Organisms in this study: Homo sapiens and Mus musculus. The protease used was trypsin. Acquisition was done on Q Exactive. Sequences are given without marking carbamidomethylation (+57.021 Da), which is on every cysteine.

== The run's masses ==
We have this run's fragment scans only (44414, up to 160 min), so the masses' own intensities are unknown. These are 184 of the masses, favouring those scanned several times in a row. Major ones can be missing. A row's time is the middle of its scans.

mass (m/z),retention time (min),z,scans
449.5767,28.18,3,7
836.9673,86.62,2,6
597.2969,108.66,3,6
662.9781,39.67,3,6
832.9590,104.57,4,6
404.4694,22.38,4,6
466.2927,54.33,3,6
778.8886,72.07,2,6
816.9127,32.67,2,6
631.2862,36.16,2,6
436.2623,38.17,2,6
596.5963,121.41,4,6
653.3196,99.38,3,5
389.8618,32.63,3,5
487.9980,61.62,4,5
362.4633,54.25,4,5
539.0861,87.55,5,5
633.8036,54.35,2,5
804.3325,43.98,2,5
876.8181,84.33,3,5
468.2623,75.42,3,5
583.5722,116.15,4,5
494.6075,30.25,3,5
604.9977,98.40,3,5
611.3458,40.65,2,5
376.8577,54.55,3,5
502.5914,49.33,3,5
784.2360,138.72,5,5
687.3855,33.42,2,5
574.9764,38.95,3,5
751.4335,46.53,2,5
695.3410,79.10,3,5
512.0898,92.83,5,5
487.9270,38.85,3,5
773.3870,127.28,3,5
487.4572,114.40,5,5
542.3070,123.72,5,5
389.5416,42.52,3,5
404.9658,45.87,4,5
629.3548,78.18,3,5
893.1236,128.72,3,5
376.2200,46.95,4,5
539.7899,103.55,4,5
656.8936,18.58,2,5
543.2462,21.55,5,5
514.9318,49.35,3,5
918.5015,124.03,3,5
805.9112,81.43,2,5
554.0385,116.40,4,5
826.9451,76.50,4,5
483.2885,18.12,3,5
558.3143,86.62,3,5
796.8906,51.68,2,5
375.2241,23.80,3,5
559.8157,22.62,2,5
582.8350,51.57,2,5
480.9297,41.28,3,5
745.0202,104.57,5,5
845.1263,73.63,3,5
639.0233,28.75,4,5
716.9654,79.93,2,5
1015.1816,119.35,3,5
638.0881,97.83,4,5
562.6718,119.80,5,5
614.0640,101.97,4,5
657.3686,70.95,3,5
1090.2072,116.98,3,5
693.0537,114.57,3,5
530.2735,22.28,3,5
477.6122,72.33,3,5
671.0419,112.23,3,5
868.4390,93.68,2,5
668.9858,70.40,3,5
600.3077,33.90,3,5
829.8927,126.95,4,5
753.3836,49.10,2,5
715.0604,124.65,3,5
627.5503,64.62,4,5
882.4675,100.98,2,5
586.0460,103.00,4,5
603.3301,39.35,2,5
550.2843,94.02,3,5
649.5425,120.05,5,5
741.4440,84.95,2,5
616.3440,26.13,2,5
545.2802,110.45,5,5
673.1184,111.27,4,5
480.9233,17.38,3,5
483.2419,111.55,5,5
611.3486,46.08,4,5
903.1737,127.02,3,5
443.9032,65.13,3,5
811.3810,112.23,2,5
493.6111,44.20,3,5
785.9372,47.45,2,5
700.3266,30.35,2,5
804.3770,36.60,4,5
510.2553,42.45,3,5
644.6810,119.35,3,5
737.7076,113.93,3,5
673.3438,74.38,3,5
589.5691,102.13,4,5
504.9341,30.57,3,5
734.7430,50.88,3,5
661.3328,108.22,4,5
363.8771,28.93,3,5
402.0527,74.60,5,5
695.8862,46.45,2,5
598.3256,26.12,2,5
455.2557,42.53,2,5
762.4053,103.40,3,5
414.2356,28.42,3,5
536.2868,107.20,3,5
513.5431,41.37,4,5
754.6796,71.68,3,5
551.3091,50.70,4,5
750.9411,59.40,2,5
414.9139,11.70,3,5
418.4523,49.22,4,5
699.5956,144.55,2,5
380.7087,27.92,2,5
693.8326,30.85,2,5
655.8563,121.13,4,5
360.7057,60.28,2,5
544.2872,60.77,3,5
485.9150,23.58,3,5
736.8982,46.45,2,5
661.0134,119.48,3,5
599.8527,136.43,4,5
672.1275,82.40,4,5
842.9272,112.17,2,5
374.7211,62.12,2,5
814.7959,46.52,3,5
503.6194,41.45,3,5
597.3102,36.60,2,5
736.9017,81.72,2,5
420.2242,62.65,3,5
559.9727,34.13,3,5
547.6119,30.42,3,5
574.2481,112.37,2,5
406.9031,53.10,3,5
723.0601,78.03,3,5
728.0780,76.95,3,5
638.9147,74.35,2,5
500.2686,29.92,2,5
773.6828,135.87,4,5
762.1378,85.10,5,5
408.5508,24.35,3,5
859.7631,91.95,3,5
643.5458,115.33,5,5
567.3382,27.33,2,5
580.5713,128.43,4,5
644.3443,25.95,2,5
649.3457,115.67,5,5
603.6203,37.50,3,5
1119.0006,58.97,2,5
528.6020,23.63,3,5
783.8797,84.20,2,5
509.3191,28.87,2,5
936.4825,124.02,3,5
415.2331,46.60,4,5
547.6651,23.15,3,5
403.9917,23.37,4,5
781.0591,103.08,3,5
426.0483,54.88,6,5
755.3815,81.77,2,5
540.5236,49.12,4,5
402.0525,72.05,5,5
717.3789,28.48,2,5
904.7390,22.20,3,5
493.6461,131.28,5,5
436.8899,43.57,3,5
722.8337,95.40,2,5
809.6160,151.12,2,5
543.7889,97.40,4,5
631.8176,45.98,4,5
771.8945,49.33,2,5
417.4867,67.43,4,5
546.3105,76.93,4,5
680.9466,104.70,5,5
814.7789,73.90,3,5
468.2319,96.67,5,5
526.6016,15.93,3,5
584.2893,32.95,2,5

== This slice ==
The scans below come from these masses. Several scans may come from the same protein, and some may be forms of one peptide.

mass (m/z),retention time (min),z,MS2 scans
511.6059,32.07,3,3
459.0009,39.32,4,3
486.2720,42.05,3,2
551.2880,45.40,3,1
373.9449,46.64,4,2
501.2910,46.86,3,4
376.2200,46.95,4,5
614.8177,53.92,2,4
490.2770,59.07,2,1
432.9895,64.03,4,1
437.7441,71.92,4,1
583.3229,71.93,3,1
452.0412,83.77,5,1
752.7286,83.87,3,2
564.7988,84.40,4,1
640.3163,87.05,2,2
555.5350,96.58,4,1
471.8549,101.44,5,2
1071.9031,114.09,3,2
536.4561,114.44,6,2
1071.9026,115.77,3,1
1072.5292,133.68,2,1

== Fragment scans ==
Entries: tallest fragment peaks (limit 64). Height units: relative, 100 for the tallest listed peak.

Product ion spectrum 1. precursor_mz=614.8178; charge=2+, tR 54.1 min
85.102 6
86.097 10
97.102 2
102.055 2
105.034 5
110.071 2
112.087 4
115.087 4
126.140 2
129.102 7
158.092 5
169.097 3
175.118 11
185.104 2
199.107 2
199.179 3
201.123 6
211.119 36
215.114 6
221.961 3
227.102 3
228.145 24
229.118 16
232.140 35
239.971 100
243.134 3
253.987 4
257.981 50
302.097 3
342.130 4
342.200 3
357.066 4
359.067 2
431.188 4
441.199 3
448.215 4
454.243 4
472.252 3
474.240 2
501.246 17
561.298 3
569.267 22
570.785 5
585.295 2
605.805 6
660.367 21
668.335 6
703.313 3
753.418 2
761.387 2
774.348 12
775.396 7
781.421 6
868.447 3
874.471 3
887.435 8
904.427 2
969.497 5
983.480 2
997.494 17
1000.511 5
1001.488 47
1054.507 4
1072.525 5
Peak annotations: 175.118: y1 +R | 232.140: y2 +G | 448.215: y4 +SE | 561.298: y5 +I | 660.367: y6 +V | 775.396: y7 +D | 1001.488: y9 +PE | 501.246: y9 2+ | 228.145: b2 +AR | 454.243: b4 +PE | 569.267: b5 +D | 668.335: b6 +V | 781.421: b7 +I | 868.447: b8 +S | 997.494: b9 +E | 1054.507: b10 +G | 158.092: y1-NH3 | 215.114: y2-NH3 | 431.188: y4-NH3 | 983.480: y9-H2O | 570.785: y10-NH3 2+ | 211.119: b2-NH3 | 969.497: a9 | 199.107: PE-CO internal | 201.123: IS internal | 227.102: PE internal | 342.130: PED internal | 441.199: PEDV internal | 86.097: L/I immonium | 102.055: E immonium | 112.087: R-NH3 immonium
Peptide call: ARPEDVISEGR
Certainty: high, 99%
From: 3-mercaptopyruvate sulfurtransferase (MPST, P25325)
Probably mixed in: VEIIANDQGNR, 2+, precursor 614.82. Ions: 229.118: b2 | 342.200: b3 | 474.240: y4 | 703.313: y6 | 774.348: y7 | 887.435: y8 | 1000.511: y9

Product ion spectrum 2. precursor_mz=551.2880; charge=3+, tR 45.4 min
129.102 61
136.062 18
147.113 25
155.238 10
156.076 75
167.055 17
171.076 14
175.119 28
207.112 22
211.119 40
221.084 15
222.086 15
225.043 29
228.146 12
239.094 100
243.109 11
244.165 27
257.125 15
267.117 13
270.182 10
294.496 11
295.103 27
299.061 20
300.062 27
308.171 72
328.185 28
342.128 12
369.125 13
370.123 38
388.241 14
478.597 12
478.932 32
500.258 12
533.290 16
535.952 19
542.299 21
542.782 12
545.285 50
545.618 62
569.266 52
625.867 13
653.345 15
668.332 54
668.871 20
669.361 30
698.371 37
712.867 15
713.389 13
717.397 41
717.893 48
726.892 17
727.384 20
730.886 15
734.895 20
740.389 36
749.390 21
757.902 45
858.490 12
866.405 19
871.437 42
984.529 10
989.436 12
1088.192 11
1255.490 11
Relative to scan 1, this peptide measures about 423.22 Da heavier. The peaks in common include that scan's b2, b5 and b6. Moved by the same mass, divided by the ion's charge: scan 1's y4 to 871.437 (y8 here), y5 to 984.529 (y9 here), y9 2+ to 712.867 (y13 2+ here).
Peak annotations: 156.076: y1 +H | 257.125: y2 +T | 328.185: y6 2+ | 871.437: y8 +SE | 984.529: y9 +I | 542.299: y10 2+ +V | 712.867: y13 2+ +PED | 228.146: b2 +AR | 569.266: b5 +PED | 668.332: b6 +V | 698.371: b13 2+ | 533.290: y10-H2O 2+ | 211.119: b2-NH3 | 308.171: b3-NH3 | 740.389: b14-NH3 2+ | 545.285: parent-H2O 3+ | 545.618: parent-NH3 3+ | 342.128: PED internal
Peptide call: ARPEDVISEGRGKTH
Certainty: high, 99%
From: 3-mercaptopyruvate sulfurtransferase (MPST, P25325)

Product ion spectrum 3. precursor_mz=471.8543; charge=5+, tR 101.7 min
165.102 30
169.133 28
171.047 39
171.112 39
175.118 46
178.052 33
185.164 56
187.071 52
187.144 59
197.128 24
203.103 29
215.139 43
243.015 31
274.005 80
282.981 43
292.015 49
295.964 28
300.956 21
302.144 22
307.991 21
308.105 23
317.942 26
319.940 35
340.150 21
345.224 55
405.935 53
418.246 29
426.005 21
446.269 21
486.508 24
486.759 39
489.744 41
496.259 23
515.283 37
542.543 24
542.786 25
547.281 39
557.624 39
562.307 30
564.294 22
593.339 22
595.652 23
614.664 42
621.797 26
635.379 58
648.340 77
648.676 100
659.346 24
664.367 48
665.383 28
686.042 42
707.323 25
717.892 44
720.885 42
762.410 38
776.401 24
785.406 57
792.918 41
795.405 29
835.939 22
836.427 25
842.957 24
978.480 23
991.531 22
Peak annotations: 175.118: y1 +R | 345.224: y3 +LG | 547.281: y5 +SD | 762.410: y7 +SK | 564.294: y10 2+ +HEV | 792.918: y14 2+ | 595.652: y16 3+ +TV | 614.664: y17 3+ +G | 648.340: y18 3+ +T | 686.042: y19 3+ +L | 171.112: b2 +LG | 486.759: y9-H2O 2+ | 648.676: y18 3+ M+1
Peptide call: LGELTGTVKESLHEVSKSDLGR
Certainty: high, 99%
From: Mitochondrial import inner membrane translocase subunit TIM44 (TIMM44, O43615)

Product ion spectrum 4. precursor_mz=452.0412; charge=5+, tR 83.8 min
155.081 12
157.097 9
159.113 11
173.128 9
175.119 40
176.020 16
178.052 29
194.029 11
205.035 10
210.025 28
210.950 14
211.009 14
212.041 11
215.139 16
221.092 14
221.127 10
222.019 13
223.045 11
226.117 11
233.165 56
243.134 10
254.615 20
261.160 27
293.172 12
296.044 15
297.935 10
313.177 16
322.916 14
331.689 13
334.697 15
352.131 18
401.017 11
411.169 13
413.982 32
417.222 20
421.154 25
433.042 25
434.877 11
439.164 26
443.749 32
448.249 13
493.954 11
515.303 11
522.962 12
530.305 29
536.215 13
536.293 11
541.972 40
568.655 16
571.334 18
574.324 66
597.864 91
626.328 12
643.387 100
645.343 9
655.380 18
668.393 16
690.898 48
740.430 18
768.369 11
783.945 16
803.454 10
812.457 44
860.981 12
Peak annotations: 175.119: y1 +R | 571.334: y4 +PWI | 668.393: y5 +P | 334.697: y5 2+ | 597.864: y9 2+ | 655.380: y10 2+ +D | 690.898: y11 2+ +A | 740.430: y12 2+ +V | 493.954: y12 3+ | 783.945: y13 2+ +S | 522.962: y13 3+ | 812.457: y14 2+ +G | 541.972: y14 3+ | 860.981: y15 2+ +P | 574.324: y15 3+ | 221.092: b2 +YG | 352.131: b3 +M | 439.164: b4 +S | 536.215: b5 +P | 803.454: y14-H2O 2+ | 421.154: b4-H2O | 411.169: a4 | 155.081: PG internal
Peptide call: YGMSPPGSVADKRKNPPWIR
Certainty: high, 99%
From: Large ribosomal subunit protein uL24m (MRPL24, Q96A35)

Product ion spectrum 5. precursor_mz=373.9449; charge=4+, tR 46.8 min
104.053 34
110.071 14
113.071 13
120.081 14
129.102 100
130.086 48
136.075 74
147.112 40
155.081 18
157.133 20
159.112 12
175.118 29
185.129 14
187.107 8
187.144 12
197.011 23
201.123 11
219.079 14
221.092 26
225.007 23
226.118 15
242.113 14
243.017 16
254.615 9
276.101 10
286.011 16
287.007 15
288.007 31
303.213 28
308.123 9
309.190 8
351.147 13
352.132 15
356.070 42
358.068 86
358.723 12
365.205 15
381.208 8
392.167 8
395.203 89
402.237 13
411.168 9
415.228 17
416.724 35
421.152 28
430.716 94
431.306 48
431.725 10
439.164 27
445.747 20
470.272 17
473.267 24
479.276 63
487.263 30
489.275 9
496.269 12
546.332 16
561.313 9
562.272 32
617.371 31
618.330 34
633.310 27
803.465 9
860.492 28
Compared with scan 4, this peptide measures about 763.42 Da lighter. Shared peaks include scan 4's b2, b3 and b4. Shifted by that mass, divided by the ion's charge: scan 4's y11 2+ to 309.190 (y5 2+ here), y12 2+ to 358.723 (y6 2+ here), y13 2+ to 402.237 (y7 2+ here), y15 2+ to 479.276 (y9 2+ here).
Peak annotations: 147.112: y1 +K | 303.213: y2 +R | 431.306: y3 +K | 546.332: y4 +D | 617.371: y5 +A | 309.190: y5 2+ | 358.723: y6 2+ +V | 803.465: y7 +S | 402.237: y7 2+ | 860.492: y8 +G | 479.276: y9 2+ +P | 221.092: b2 +YG | 352.132: b3 +M | 439.164: b4 +S | 129.102: y1-H2O | 130.086: y1-NH3 | 470.272: y9-H2O 2+ | 421.152: b4-H2O | 411.168: a4 | 242.113: PGS internal | 276.101: GMS internal | 104.053: M immonium | 136.075: Y immonium
Peptide call: YGMSPPGSVADKRK
Certainty: high, 99%
From: Large ribosomal subunit protein uL24m (MRPL24, Q96A35)

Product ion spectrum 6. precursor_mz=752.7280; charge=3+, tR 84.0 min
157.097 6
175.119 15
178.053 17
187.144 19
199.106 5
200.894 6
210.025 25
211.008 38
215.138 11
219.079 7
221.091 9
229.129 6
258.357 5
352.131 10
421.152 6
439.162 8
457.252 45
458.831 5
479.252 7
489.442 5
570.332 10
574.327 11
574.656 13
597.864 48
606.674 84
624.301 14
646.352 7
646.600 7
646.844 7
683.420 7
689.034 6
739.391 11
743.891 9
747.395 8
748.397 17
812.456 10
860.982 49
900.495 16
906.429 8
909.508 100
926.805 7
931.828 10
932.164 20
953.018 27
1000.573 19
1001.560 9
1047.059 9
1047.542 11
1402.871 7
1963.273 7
The same neutral mass as scan 4, at another charge and at about the same time. The peaks in common include scan 4's b2, b3, b4, y1, y9 2+, y14 2+ and y15 2+.
Peak annotations: 175.119: y1 +R | 597.864: y9 2+ | 812.456: y14 2+ | 860.982: y15 2+ +P | 909.508: y16 2+ +P | 953.018: y17 2+ +S | 1047.059: y19 2+ +GM | 221.091: b2 +YG | 352.131: b3 +M | 439.162: b4 +S | 457.252: y3-NH3 | 229.129: y3-NH3 2+ | 900.495: y16-H2O 2+ | 421.152: b4-H2O | 219.079: MS internal
Peptide call: YGMSPPGSVADKRKNPPWIR
Certainty: fairly high, 90%
From: Large ribosomal subunit protein uL24m (MRPL24, Q96A35)

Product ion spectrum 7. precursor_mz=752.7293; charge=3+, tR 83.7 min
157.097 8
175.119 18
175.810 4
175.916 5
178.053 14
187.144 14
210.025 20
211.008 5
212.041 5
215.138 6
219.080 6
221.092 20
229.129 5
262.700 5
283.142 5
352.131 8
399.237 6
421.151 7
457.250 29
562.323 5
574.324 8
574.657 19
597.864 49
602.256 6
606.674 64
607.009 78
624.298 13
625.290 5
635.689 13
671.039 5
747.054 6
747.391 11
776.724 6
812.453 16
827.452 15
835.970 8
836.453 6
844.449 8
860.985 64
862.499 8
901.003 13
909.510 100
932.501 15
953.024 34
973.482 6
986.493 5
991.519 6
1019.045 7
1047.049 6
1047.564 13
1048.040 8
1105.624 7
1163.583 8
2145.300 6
The same neutral mass as scan 4, in a different charge state and at about the same time. Recurring here: that scan's b2, b3, y1, y9 2+, y14 2+ and y15 2+.
Peak annotations: 175.119: y1 +R | 597.864: y9 2+ | 812.453: y14 2+ | 860.985: y15 2+ +P | 909.510: y16 2+ +P | 953.024: y17 2+ +S | 635.689: y17 3+ | 1047.049: y19 2+ +GM | 221.092: b2 +YG | 352.131: b3 +M | 457.250: y3-NH3 | 229.129: y3-NH3 2+ | 901.003: y16-NH3 2+ | 421.151: b4-H2O | 747.054: parent-NH3 3+ | 219.080: MS internal | 747.391: parent-NH3 3+ M+1
Peptide call: YGMSPPGSVADKRKNPPWIR
Certainty: fairly high, 90%
From: Large ribosomal subunit protein uL24m (MRPL24, Q96A35)

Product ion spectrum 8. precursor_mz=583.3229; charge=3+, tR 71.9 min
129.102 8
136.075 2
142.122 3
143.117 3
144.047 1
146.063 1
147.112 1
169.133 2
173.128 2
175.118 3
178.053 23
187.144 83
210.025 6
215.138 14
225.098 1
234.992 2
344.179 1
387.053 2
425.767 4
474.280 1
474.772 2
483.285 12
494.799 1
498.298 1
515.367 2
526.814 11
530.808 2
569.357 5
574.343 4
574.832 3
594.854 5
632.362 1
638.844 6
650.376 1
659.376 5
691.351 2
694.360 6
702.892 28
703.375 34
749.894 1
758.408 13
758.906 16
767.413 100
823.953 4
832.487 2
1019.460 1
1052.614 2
Peak annotations: 147.112: y1 +K | 515.367: y4 +VLR | 832.487: y7 +TSE | 494.799: y8 2+ +R | 594.854: y10 2+ +TV | 659.376: y11 2+ +E | 702.892: y12 2+ +S | 767.413: y13 2+ +E | 823.953: y14 2+ +I | 215.138: b2 +TI | 344.179: b3 +E | 129.102: y1-H2O | 650.376: y11-H2O 2+ | 758.408: y13-H2O 2+ | 758.906: y13-NH3 2+ | 187.144: a2
Peptide call: TIESETVRTSEVLRK
Certainty: high, 99%
From: Mitochondrial import inner membrane translocase subunit TIM44 (TIMM44, O43615)

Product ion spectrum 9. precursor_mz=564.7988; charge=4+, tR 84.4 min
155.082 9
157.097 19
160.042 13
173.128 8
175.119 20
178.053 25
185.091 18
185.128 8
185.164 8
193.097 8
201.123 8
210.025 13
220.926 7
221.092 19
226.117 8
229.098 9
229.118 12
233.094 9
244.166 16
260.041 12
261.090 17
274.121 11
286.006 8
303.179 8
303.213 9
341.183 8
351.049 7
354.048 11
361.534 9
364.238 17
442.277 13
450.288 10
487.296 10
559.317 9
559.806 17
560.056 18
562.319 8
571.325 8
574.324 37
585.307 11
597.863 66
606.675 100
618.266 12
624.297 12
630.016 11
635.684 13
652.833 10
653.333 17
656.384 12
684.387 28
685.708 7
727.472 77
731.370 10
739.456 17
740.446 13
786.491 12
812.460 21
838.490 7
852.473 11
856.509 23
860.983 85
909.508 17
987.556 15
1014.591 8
The same neutral mass as scan 7, in a different charge state. Shared peaks include scan 7's b2, y1, y9 2+, y14 2+, y15 2+, y16 2+ and y17 3+.
Peak annotations: 175.119: y1 +R | 597.863: y9 2+ | 812.460: y14 2+ | 860.983: y15 2+ +P | 574.324: y15 3+ | 909.508: y16 2+ +P | 606.675: y16 3+ | 635.684: y17 3+ +S | 221.092: b2 +YG | 852.473: y15-NH3 2+ | 193.097: a2 | 341.183: PGSV internal
Peptide call: YGMSPPGSVADKRKNPPWIR
Certainty: fairly high, 90%
From: Large ribosomal subunit protein uL24m (MRPL24, Q96A35)

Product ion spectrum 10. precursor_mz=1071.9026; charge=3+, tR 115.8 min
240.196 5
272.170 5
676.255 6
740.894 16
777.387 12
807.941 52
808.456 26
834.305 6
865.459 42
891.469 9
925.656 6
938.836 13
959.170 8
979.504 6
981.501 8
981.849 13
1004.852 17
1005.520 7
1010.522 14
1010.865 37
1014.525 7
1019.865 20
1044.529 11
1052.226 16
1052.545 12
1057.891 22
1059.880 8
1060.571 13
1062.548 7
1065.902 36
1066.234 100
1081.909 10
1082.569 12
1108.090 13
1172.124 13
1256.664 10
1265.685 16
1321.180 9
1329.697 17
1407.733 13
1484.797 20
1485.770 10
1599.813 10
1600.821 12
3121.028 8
Peak annotations: 807.941: y14 2+ | 865.459: y15 2+ +D | 979.504: y17 2+ +ID | 1108.090: y19 2+ +KE | 1172.124: y20 2+ +K | 1010.522: y27 3+ | 1256.664: b12 | 1484.797: b14 +ID | 1599.813: b15 +D | 1329.697: b25 2+ | 1407.733: b26 2+ +R | 1321.180: b25-NH3 2+ | 1065.902: parent-H2O 3+ | 1066.234: parent-NH3 3+ | 1010.865: y27 3+ M+1 | 1600.821: b15 M+1
Peptide call: ALSQGVESVKKEIDDSVLGQTGPYRRPQR
Certainty: fairly high, 90%
From: Mitochondrial import inner membrane translocase subunit TIM44 (TIMM44, O43615)

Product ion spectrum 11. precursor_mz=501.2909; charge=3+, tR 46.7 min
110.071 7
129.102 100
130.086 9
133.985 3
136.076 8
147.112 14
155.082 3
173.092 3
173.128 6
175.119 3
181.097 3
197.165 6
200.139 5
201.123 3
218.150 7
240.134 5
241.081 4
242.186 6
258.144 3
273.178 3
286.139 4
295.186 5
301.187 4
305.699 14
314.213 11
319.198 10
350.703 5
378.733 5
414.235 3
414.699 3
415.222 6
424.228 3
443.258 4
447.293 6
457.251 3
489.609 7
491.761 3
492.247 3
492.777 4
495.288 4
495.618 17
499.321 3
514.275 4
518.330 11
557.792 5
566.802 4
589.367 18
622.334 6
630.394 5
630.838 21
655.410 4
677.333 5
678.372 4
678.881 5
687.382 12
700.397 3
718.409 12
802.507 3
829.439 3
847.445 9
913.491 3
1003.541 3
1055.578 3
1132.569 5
Peak annotations: 147.112: y1 +K | 218.150: y2 +A | 319.198: y3 +T | 447.293: y4 +K | 518.330: y5 +A | 589.367: y6 +A | 295.186: y6 2+ | 718.409: y7 +E | 847.445: y8 +E | 424.228: y8 2+ | 1003.541: y10 +GV | 1132.569: y11 +E | 566.802: y11 2+ | 630.838: y12 2+ +K | 687.382: y13 2+ +I | 242.186: b2 +KI | 499.321: b4 +KE | 655.410: b6 +GV | 913.491: b8 +EE | 457.251: b8 2+ | 492.777: b9 2+ +A | 1055.578: b10 +A | 678.372: b13 2+ +KTA | 129.102: y1-H2O | 130.086: y1-NH3 | 200.139: y2-H2O | 201.123: y2-NH3 | 301.187: y3-H2O | 700.397: y7-H2O | 350.703: y7-H2O 2+ | 829.439: y8-H2O | 415.222: y8-H2O 2+ | 557.792: y11-H2O 2+ | 622.334: y12-NH3 2+ | 678.881: y13-NH3 2+ | 495.288: parent-H2O 3+ | 495.618: parent-NH3 3+ | 155.082: TA-H2O internal | 173.092: TA internal | 240.134: KE-H2O internal | 258.144: KE internal | 286.139: EGV internal | 414.235: KEGV internal
Peptide call: KIKEGVEEAAKTAK
Certainty: high, 99%
From: Mitochondrial import inner membrane translocase subunit TIM44 (TIMM44, O43615)

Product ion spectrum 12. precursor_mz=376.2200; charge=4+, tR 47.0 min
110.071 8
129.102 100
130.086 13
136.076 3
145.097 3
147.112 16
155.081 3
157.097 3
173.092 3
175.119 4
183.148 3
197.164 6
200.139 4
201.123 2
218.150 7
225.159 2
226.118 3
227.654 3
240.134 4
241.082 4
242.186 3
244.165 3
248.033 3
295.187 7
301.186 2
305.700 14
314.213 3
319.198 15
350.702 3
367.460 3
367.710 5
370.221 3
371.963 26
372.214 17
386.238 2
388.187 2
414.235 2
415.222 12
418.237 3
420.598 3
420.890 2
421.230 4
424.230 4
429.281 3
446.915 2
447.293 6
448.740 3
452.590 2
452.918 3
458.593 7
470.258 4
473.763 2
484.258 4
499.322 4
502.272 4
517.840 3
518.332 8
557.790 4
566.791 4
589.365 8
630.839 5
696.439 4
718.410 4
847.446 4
Same neutral mass as scan 11, at another charge and at about the same time. The peaks in common include scan 11's y5, y6, y6 2+, y7, y8, y8 2+, y11 2+ and y12 2+.
Peak annotations: 147.112: y1 +K | 218.150: y2 +A | 319.198: y3 +T | 447.293: y4 +K | 518.332: y5 +A | 589.365: y6 +A | 295.187: y6 2+ | 718.410: y7 +E | 847.446: y8 +E | 424.230: y8 2+ | 473.763: y9 2+ +V | 502.272: y10 2+ +G | 566.791: y11 2+ +E | 630.839: y12 2+ +K | 420.890: y12 3+ | 458.593: y13 3+ +I | 242.186: b2 +KI | 499.322: b4 +KE | 452.590: b13 3+ | 129.102: y1-H2O | 130.086: y1-NH3 | 200.139: y2-H2O | 201.123: y2-NH3 | 301.186: y3-H2O | 429.281: y4-H2O | 350.702: y7-H2O 2+ | 415.222: y8-H2O 2+ | 557.790: y11-H2O 2+ | 225.159: b2-NH3 | 448.740: b8-NH3 2+ | 484.258: b9-NH3 2+ | 371.963: parent-NH3 4+ | 145.097: TA-CO internal | 155.081: TA-H2O internal | 157.097: GV internal | 173.092: TA internal | 414.235: KEGV internal | 372.214: parent-NH3 4+ M+1
Peptide call: KIKEGVEEAAKTAK
Certainty: high, 99%
From: Mitochondrial import inner membrane translocase subunit TIM44 (TIMM44, O43615)

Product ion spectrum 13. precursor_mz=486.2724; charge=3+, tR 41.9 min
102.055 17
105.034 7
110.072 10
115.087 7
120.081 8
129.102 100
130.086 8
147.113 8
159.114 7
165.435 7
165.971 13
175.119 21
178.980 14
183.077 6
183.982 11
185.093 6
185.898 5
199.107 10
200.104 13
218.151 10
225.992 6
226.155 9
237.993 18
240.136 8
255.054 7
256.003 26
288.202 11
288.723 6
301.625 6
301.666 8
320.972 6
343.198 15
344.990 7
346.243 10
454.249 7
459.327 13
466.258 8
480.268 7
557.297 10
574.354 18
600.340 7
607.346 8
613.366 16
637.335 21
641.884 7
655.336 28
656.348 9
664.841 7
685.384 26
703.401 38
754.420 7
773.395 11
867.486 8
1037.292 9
Peak annotations: 147.113: y1 +K | 218.151: y2 +A | 346.243: y3 +K | 459.327: y4 +I | 574.354: y5 +D | 703.401: y6 +E | 199.107: b2 +TP | 655.336: b7 | 754.420: b8 +V | 129.102: y1-H2O | 130.086: y1-NH3 | 685.384: y6-H2O | 343.198: y6-H2O 2+ | 557.297: y11-NH3 2+ | 637.335: b7-H2O | 480.268: parent-H2O 3+ | 102.055: E immonium
Peptide call: TPKGPSSVEDIKAK
Certainty: high, 99%
From: Nucleophosmin (NPM1, P06748)

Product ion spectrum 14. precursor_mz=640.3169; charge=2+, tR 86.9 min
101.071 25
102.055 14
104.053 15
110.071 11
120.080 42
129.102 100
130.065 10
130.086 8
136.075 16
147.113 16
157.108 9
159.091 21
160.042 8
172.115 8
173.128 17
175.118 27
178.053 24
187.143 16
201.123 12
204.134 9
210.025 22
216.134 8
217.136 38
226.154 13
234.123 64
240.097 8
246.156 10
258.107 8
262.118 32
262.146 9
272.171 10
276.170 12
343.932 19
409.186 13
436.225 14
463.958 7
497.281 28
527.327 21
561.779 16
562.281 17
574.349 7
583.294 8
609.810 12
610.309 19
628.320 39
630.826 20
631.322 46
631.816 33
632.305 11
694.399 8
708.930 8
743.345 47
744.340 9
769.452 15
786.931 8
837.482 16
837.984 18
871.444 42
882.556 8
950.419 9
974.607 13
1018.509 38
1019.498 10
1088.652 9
Peak annotations: 175.118: y1 +R | 272.171: y2 +P | 497.281: y4 +PQ | 628.320: y5 +M | 743.345: y6 +D | 871.444: y7 +K | 436.225: y7 2+ | 1018.509: y8 +F | 583.294: y9 2+ +F | 262.118: b2 +NF | 409.186: b3 +F | 157.108: y1-H2O | 234.123: a2 | 101.071: Q immonium | 104.053: M immonium | 120.080: F immonium
Peptide call: NFFKDMPQPR
Certainty: high, 99%
From: Enoyl-[acyl-carrier-protein] reductase, mitochondrial (MECR, Q9BV79)

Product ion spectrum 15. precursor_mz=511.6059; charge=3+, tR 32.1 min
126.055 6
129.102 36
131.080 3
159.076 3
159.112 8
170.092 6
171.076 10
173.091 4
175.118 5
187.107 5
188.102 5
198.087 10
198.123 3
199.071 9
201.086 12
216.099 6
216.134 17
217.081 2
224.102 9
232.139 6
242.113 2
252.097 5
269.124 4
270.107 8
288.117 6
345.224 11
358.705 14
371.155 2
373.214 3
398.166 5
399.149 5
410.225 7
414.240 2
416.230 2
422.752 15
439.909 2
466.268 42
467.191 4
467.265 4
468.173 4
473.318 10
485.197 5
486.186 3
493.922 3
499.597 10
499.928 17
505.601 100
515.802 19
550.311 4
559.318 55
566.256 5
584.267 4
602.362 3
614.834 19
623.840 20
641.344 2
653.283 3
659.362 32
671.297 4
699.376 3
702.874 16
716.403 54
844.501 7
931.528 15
Peak annotations: 175.118: y1 +R | 232.139: y2 +G | 345.224: y3 +L | 473.318: y4 +K | 602.362: y5 +E | 716.403: y7 +GG | 358.705: y7 2+ | 844.501: y8 +K | 422.752: y8 2+ | 931.528: y9 +S | 466.268: y9 2+ | 515.802: y10 2+ +V | 559.318: y11 2+ +S | 623.840: y12 2+ +E | 416.230: y12 3+ | 659.362: y13 2+ +A | 439.909: y13 3+ | 702.874: y14 2+ +S | 216.099: b2 +QS | 699.376: y7-NH3 | 414.240: y8-NH3 2+ | 550.311: y11-H2O 2+ | 614.834: y12-H2O 2+ | 198.087: b2-H2O | 199.071: b2-NH3 | 269.124: b3-H2O | 270.107: b3-NH3 | 398.166: b4-H2O | 399.149: b4-NH3 | 485.197: b5-H2O | 486.186: b5-NH3 | 584.267: b6-H2O | 671.297: b7-H2O | 188.102: a2 | 505.601: parent-H2O 3+ | 131.080: SA-CO internal | 159.076: SA internal | 159.112: SV-CO internal | 173.091: AE-CO internal | 187.107: SV internal | 198.123: SK-H2O internal | 201.086: AE internal | 216.134: SK internal | 217.081: ES internal | 288.117: SAE internal
Peptide call: QSAESVSKGGEKLGR
Certainty: high, 99%
From: Mitochondrial import inner membrane translocase subunit TIM44 (TIMM44, O43615)

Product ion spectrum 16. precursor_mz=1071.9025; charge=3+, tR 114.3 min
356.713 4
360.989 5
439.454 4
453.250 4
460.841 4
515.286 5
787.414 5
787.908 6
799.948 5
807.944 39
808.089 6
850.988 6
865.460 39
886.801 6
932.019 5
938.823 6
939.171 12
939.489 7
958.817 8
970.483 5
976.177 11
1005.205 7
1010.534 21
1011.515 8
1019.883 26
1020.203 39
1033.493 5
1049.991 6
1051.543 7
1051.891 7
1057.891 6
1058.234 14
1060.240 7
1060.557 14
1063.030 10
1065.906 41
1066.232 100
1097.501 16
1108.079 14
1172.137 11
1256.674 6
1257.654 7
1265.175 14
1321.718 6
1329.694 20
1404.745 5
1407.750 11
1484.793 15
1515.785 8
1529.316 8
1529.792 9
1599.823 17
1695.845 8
The same precursor as scan 10. Shared peaks include that scan's b15, b25 2+, b26 2+, y14 2+, y15 2+, y19 2+, y20 2+ and y27 3+.
Peak annotations: 515.286: y8 2+ | 807.944: y14 2+ | 865.460: y15 2+ +D | 1108.079: y19 2+ | 1172.137: y20 2+ +K | 1265.175: y22 2+ +SV | 1010.534: y27 3+ | 1256.674: b12 | 1484.793: b14 +ID | 1599.823: b15 +D | 1329.694: b25 2+ | 1407.750: b26 2+ +R | 1065.906: parent-H2O 3+ | 1066.232: parent-NH3 3+
Peptide call: ALSQGVESVKKEIDDSVLGQTGPYRRPQR
Certainty: fairly high, 90%
From: Mitochondrial import inner membrane translocase subunit TIM44 (TIMM44, O43615)

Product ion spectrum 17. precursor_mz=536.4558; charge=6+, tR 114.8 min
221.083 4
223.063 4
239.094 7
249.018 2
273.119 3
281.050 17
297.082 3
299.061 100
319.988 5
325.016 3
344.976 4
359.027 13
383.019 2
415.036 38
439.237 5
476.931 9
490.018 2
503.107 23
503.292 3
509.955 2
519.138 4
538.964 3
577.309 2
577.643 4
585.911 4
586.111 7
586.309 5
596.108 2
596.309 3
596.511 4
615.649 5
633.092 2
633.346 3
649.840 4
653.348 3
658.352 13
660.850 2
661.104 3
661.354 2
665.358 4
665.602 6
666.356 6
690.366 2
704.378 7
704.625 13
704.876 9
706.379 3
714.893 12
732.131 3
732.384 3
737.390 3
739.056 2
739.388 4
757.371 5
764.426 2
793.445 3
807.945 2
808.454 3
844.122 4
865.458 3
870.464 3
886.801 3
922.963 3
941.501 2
Peak annotations: 658.352: y11 2+ | 439.237: y11 3+ | 714.893: y12 2+ +L | 476.931: y12 3+ | 764.426: y13 2+ +V | 509.955: y13 3+ | 807.945: y14 2+ +S | 538.964: y14 3+ | 865.458: y15 2+ +D | 577.309: y15 3+ | 922.963: y16 2+ +D | 615.649: y16 3+ | 653.348: y17 3+ +I | 739.056: y19 3+ +KE | 886.801: b25 3+ | 649.840: y11-NH3 2+ | 706.379: y12-NH3 2+ | 941.501: b18-NH3 2+ | 577.643: y15 3+ M+1 | 739.388: y19 3+ M+1
Peptide call: ALSQGVESVKKEIDDSVLGQTGPYRRPQR
Certainty: fairly high, 90%
From: Mitochondrial import inner membrane translocase subunit TIM44 (TIMM44, O43615)

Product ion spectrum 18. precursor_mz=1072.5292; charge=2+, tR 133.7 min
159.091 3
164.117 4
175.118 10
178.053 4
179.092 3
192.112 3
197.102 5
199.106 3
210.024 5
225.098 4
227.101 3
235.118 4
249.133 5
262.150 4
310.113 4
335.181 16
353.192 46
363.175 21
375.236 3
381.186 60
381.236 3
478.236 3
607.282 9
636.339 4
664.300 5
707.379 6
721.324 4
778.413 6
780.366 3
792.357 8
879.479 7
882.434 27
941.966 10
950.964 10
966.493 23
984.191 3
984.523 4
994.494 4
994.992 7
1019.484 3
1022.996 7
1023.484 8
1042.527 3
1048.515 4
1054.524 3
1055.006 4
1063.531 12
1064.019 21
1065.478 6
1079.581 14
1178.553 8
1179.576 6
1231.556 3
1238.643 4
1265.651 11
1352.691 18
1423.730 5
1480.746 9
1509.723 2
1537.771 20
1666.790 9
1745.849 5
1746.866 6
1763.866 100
Peak annotations: 175.118: y1 +R | 262.150: y2 +S | 375.236: y3 +L | 636.339: y5 +NF | 707.379: y6 +A | 778.413: y7 +A | 966.493: y9 +ST | 1079.581: y10 +L | 1265.651: y11 +W | 1352.691: y12 +S | 1423.730: y13 +A | 1480.746: y14 +G | 1537.771: y15 +G | 1666.790: y16 +E | 1763.866: y17 +P | 882.434: y17 2+ | 950.964: y18 2+ +H | 994.494: y19 2+ +S | 1022.996: y20 2+ +G | 381.186: b4 | 478.236: b5 +P | 607.282: b6 +E | 664.300: b7 +G | 721.324: b8 +G | 792.357: b9 +A | 1065.478: b11 +SW | 1178.553: b12 +L | 941.966: b19 2+ | 1745.849: y17-H2O | 363.175: b4-H2O | 353.192: a4 | 1063.531: parent-H2O 2+ | 1064.019: parent-NH3 2+ | 197.102: SH-CO internal | 199.106: PE-CO internal | 225.098: SH internal | 227.101: PE internal | 235.118: HP internal | 159.091: W immonium | 994.992: y19 2+ M+1 | 1746.866: y17-H2O M+1
Peptide call: VGSHPEGGASWLSTAANFLSR
Certainty: high, 99%
From: Armadillo repeat-containing protein 1 (ARMC1, Q9NVT9)

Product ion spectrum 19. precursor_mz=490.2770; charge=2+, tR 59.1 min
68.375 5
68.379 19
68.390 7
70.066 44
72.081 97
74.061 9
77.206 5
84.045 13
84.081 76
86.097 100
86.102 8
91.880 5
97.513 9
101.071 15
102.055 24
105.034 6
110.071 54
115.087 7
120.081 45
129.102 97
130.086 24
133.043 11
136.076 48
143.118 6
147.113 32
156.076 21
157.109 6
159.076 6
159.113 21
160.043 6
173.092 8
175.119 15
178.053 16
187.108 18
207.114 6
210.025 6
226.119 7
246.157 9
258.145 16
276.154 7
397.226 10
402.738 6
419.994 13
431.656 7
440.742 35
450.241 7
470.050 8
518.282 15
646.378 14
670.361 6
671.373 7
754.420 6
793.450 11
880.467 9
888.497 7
Peak annotations: 147.113: y1 +K | 276.154: y2 +E | 518.282: y4 +EL | 646.378: y5 +K | 793.450: y6 +F | 397.226: y6 2+ | 187.108: b2 +SV | 129.102: y1-H2O | 130.086: y1-NH3 | 258.145: y2-H2O | 159.113: a2 | 72.081: V immonium | 84.045: E-H2O immonium | 84.081: K-NH3 immonium | 86.097: L/I immonium | 102.055: E immonium | 120.081: F immonium
Peptide call: SVFKELEK
Certainty: fairly high, 95%
From: Kynureninase (Kynu, Q9CXF0, Mus musculus)

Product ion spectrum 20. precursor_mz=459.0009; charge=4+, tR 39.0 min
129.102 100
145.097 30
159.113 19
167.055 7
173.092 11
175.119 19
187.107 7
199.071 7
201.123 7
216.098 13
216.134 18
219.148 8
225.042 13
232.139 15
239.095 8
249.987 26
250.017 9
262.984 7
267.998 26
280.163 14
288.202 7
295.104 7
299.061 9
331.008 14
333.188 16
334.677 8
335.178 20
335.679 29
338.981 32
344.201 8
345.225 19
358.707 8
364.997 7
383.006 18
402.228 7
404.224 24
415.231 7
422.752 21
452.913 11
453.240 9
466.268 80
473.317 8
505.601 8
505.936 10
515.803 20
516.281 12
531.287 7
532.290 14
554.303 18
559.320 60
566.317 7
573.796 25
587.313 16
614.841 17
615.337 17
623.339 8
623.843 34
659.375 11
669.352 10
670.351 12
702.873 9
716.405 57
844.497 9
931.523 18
Against scan 15, this peptide measures about 300.18 Da heavier. Recurring here: that scan's y8, y8 2+, y9, y9 2+, y10 2+, y11 2+, y12 2+ and y14 2+. Shifted by that mass: scan 15's b2 to 516.281 (b5 here).
Peak annotations: 175.119: y1 +R | 232.139: y2 +G | 345.225: y3 +L | 473.317: y4 +K | 659.375: y6 +GE | 716.405: y7 +G | 358.707: y7 2+ | 844.497: y8 +K | 422.752: y8 2+ | 931.523: y9 +S | 466.268: y9 2+ | 515.803: y10 2+ +V | 344.201: y10 3+ | 559.320: y11 2+ +S | 623.843: y12 2+ +E | 702.873: y14 2+ +SA | 554.303: y16 3+ +KQ | 173.092: b2 +TA | 516.281: b5 +KQS | 587.313: b6 +A | 614.841: y12-H2O 2+ | 615.337: y12-NH3 2+ | 145.097: a2 | 159.113: SV-CO internal | 187.107: SV internal | 216.098: QS internal | 216.134: SK internal | 415.231: AKQS internal
Peptide call: TAKQSAESVSKGGEKLGR
Certainty: high, 99%
From: Mitochondrial import inner membrane translocase subunit TIM44 (TIMM44, O43615)

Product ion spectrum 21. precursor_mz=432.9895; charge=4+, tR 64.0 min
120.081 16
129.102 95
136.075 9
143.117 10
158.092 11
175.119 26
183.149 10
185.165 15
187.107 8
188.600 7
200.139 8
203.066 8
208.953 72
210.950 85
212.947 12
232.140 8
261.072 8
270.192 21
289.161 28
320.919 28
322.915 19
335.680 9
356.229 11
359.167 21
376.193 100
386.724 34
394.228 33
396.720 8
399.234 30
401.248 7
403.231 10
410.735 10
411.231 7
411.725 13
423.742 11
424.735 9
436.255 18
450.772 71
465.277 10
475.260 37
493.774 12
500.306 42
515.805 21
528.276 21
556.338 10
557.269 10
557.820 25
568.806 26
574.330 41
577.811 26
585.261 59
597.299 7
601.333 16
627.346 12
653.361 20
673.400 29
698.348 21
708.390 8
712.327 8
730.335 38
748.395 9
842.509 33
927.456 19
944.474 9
Peak annotations: 394.228: y6 2+ | 450.772: y7 2+ +L | 500.306: y8 2+ +V | 557.820: y9 2+ +D | 601.333: y10 2+ +S | 270.192: b2 +RL | 399.234: b3 +E | 528.276: b4 +E | 730.335: b6 +SD | 129.102: y1-H2O | 597.299: b5-H2O | 712.327: b6-H2O
Peptide call: RLEESDVLQEARRK
Certainty: high, 99%
From: Mitochondrial import inner membrane translocase subunit TIM44 (TIMM44, O43615)
Probably mixed in: SDRPELTGAKVVVSGGR, 4+, precursor 432.74. Ions: 175.119: y1 | 203.066: b2 | 232.140: y2 | 289.161: y3 | 359.167: b3 | 376.193: y4 | 475.260: y5 | 574.330: y6 | 585.261: b5 | 673.400: y7 | 698.348: b6 | 927.456: b9

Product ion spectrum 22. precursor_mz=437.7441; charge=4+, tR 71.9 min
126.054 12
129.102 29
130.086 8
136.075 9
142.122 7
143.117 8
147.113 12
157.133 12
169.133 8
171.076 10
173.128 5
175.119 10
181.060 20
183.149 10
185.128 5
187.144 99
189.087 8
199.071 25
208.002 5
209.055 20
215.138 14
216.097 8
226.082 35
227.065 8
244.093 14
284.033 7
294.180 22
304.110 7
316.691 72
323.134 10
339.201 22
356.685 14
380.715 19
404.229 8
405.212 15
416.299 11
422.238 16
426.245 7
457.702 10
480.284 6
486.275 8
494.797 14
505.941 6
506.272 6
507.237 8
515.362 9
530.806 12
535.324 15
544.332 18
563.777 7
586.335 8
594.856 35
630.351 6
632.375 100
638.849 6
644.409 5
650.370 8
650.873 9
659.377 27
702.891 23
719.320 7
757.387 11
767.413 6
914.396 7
Same neutral mass as scan 8, at another charge and at about the same time. Recurring here: that scan's b2, y1, y4, y8 2+, y10 2+, y11 2+, y12 2+ and y13 2+.
Peak annotations: 147.113: y1 +K | 416.299: y3 +LR | 515.362: y4 +V | 644.409: y5 +E | 494.797: y8 2+ +RTS | 544.332: y9 2+ +V | 594.856: y10 2+ +T | 659.377: y11 2+ +E | 702.891: y12 2+ +S | 767.413: y13 2+ +E | 215.138: b2 +TI | 129.102: y1-H2O | 130.086: y1-NH3 | 535.324: y9-H2O 2+ | 650.370: y11-H2O 2+ | 187.144: a2 | 650.873: y11-H2O 2+ M+1
Peptide call: TIESETVRTSEVLRK
Certainty: high, 99%
From: Mitochondrial import inner membrane translocase subunit TIM44 (TIMM44, O43615)

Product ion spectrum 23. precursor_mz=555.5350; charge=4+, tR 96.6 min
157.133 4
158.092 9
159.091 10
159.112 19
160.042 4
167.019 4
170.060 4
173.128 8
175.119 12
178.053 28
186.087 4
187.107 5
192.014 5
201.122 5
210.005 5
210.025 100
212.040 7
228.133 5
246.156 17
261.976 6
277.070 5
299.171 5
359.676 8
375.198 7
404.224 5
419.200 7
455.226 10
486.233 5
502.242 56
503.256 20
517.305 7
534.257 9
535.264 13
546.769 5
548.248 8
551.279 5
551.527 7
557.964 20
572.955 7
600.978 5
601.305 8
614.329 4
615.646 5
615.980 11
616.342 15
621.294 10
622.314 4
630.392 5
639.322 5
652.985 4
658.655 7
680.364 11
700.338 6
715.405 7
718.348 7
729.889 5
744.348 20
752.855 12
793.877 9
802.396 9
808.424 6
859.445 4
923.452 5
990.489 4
Peak annotations: 175.119: y1 +R | 246.156: y2 +A | 375.198: y3 +E | 503.256: y4 +Q | 616.342: y5 +L | 715.405: y6 +V | 557.964: y14 3+ | 600.978: y15 3+ +E | 639.322: y16 3+ +D | 419.200: b3 +FRD | 548.248: b4 +E | 752.855: b12 2+ | 502.242: b12 3+ | 802.396: b13 2+ +V | 535.264: b13 3+ | 572.955: b14 3+ +L | 615.646: b15 3+ +Q | 658.655: b16 3+ +E | 158.092: y1-NH3 | 486.233: y4-NH3 | 744.348: b12-NH3 2+ | 793.877: b13-NH3 2+ | 551.279: parent-NH3 4+ | 551.527: parent-NH3 4+ M+1
Peptide call: FRDEARRLEESDVLQEAR
Certainty: high, 99%
From: Mitochondrial import inner membrane translocase subunit TIM44 (TIMM44, O43615)

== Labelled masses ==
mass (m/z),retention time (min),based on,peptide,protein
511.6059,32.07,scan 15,QSAESVSKGGEKLGR,TIMM44
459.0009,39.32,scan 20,TAKQSAESVSKGGEKLGR,TIMM44
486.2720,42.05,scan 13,TPKGPSSVEDIKAK,NPM1
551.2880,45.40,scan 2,ARPEDVISEGRGKTH,MPST
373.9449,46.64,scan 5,YGMSPPGSVADKRK,MRPL24
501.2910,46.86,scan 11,KIKEGVEEAAKTAK,TIMM44
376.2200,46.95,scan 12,KIKEGVEEAAKTAK,TIMM44
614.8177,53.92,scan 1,ARPEDVISEGR,MPST
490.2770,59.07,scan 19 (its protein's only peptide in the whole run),SVFKELEK,Kynu (rests on one peptide)
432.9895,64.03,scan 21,RLEESDVLQEARRK,TIMM44
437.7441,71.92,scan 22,TIESETVRTSEVLRK,TIMM44
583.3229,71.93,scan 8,TIESETVRTSEVLRK,TIMM44
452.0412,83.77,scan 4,YGMSPPGSVADKRKNPPWIR,MRPL24
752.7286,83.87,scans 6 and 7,YGMSPPGSVADKRKNPPWIR,MRPL24
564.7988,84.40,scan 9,YGMSPPGSVADKRKNPPWIR,MRPL24
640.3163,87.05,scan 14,NFFKDMPQPR,MECR
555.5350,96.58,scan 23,FRDEARRLEESDVLQEAR,TIMM44
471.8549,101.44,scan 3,LGELTGTVKESLHEVSKSDLGR,TIMM44
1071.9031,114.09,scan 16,ALSQGVESVKKEIDDSVLGQTGPYRRPQR,TIMM44
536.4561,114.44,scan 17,ALSQGVESVKKEIDDSVLGQTGPYRRPQR,TIMM44
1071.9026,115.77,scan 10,ALSQGVESVKKEIDDSVLGQTGPYRRPQR,TIMM44
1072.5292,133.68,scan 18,VGSHPEGGASWLSTAANFLSR,ARMC1

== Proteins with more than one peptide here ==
- Scans 1 and 2: 2 peptides of 3-mercaptopyruvate sulfurtransferase (MPST, P25325). These scans cover residues 283-297 of its 297 residues.
- Scans 3, 8, 10, 11, 12, 15, 16, 17, 20, 21, 22 and 23: 8 peptides of Mitochondrial import inner membrane translocase subunit TIM44 (TIMM44, O43615). These scans cover residues 84-103, 106-120, 122-172 and 178-206 of its 452 residues.
- Scans 4, 5, 6, 7 and 9: 2 peptides of Large ribosomal subunit protein uL24m (MRPL24, Q96A35). These scans cover residues 21-40 of its 216 residues.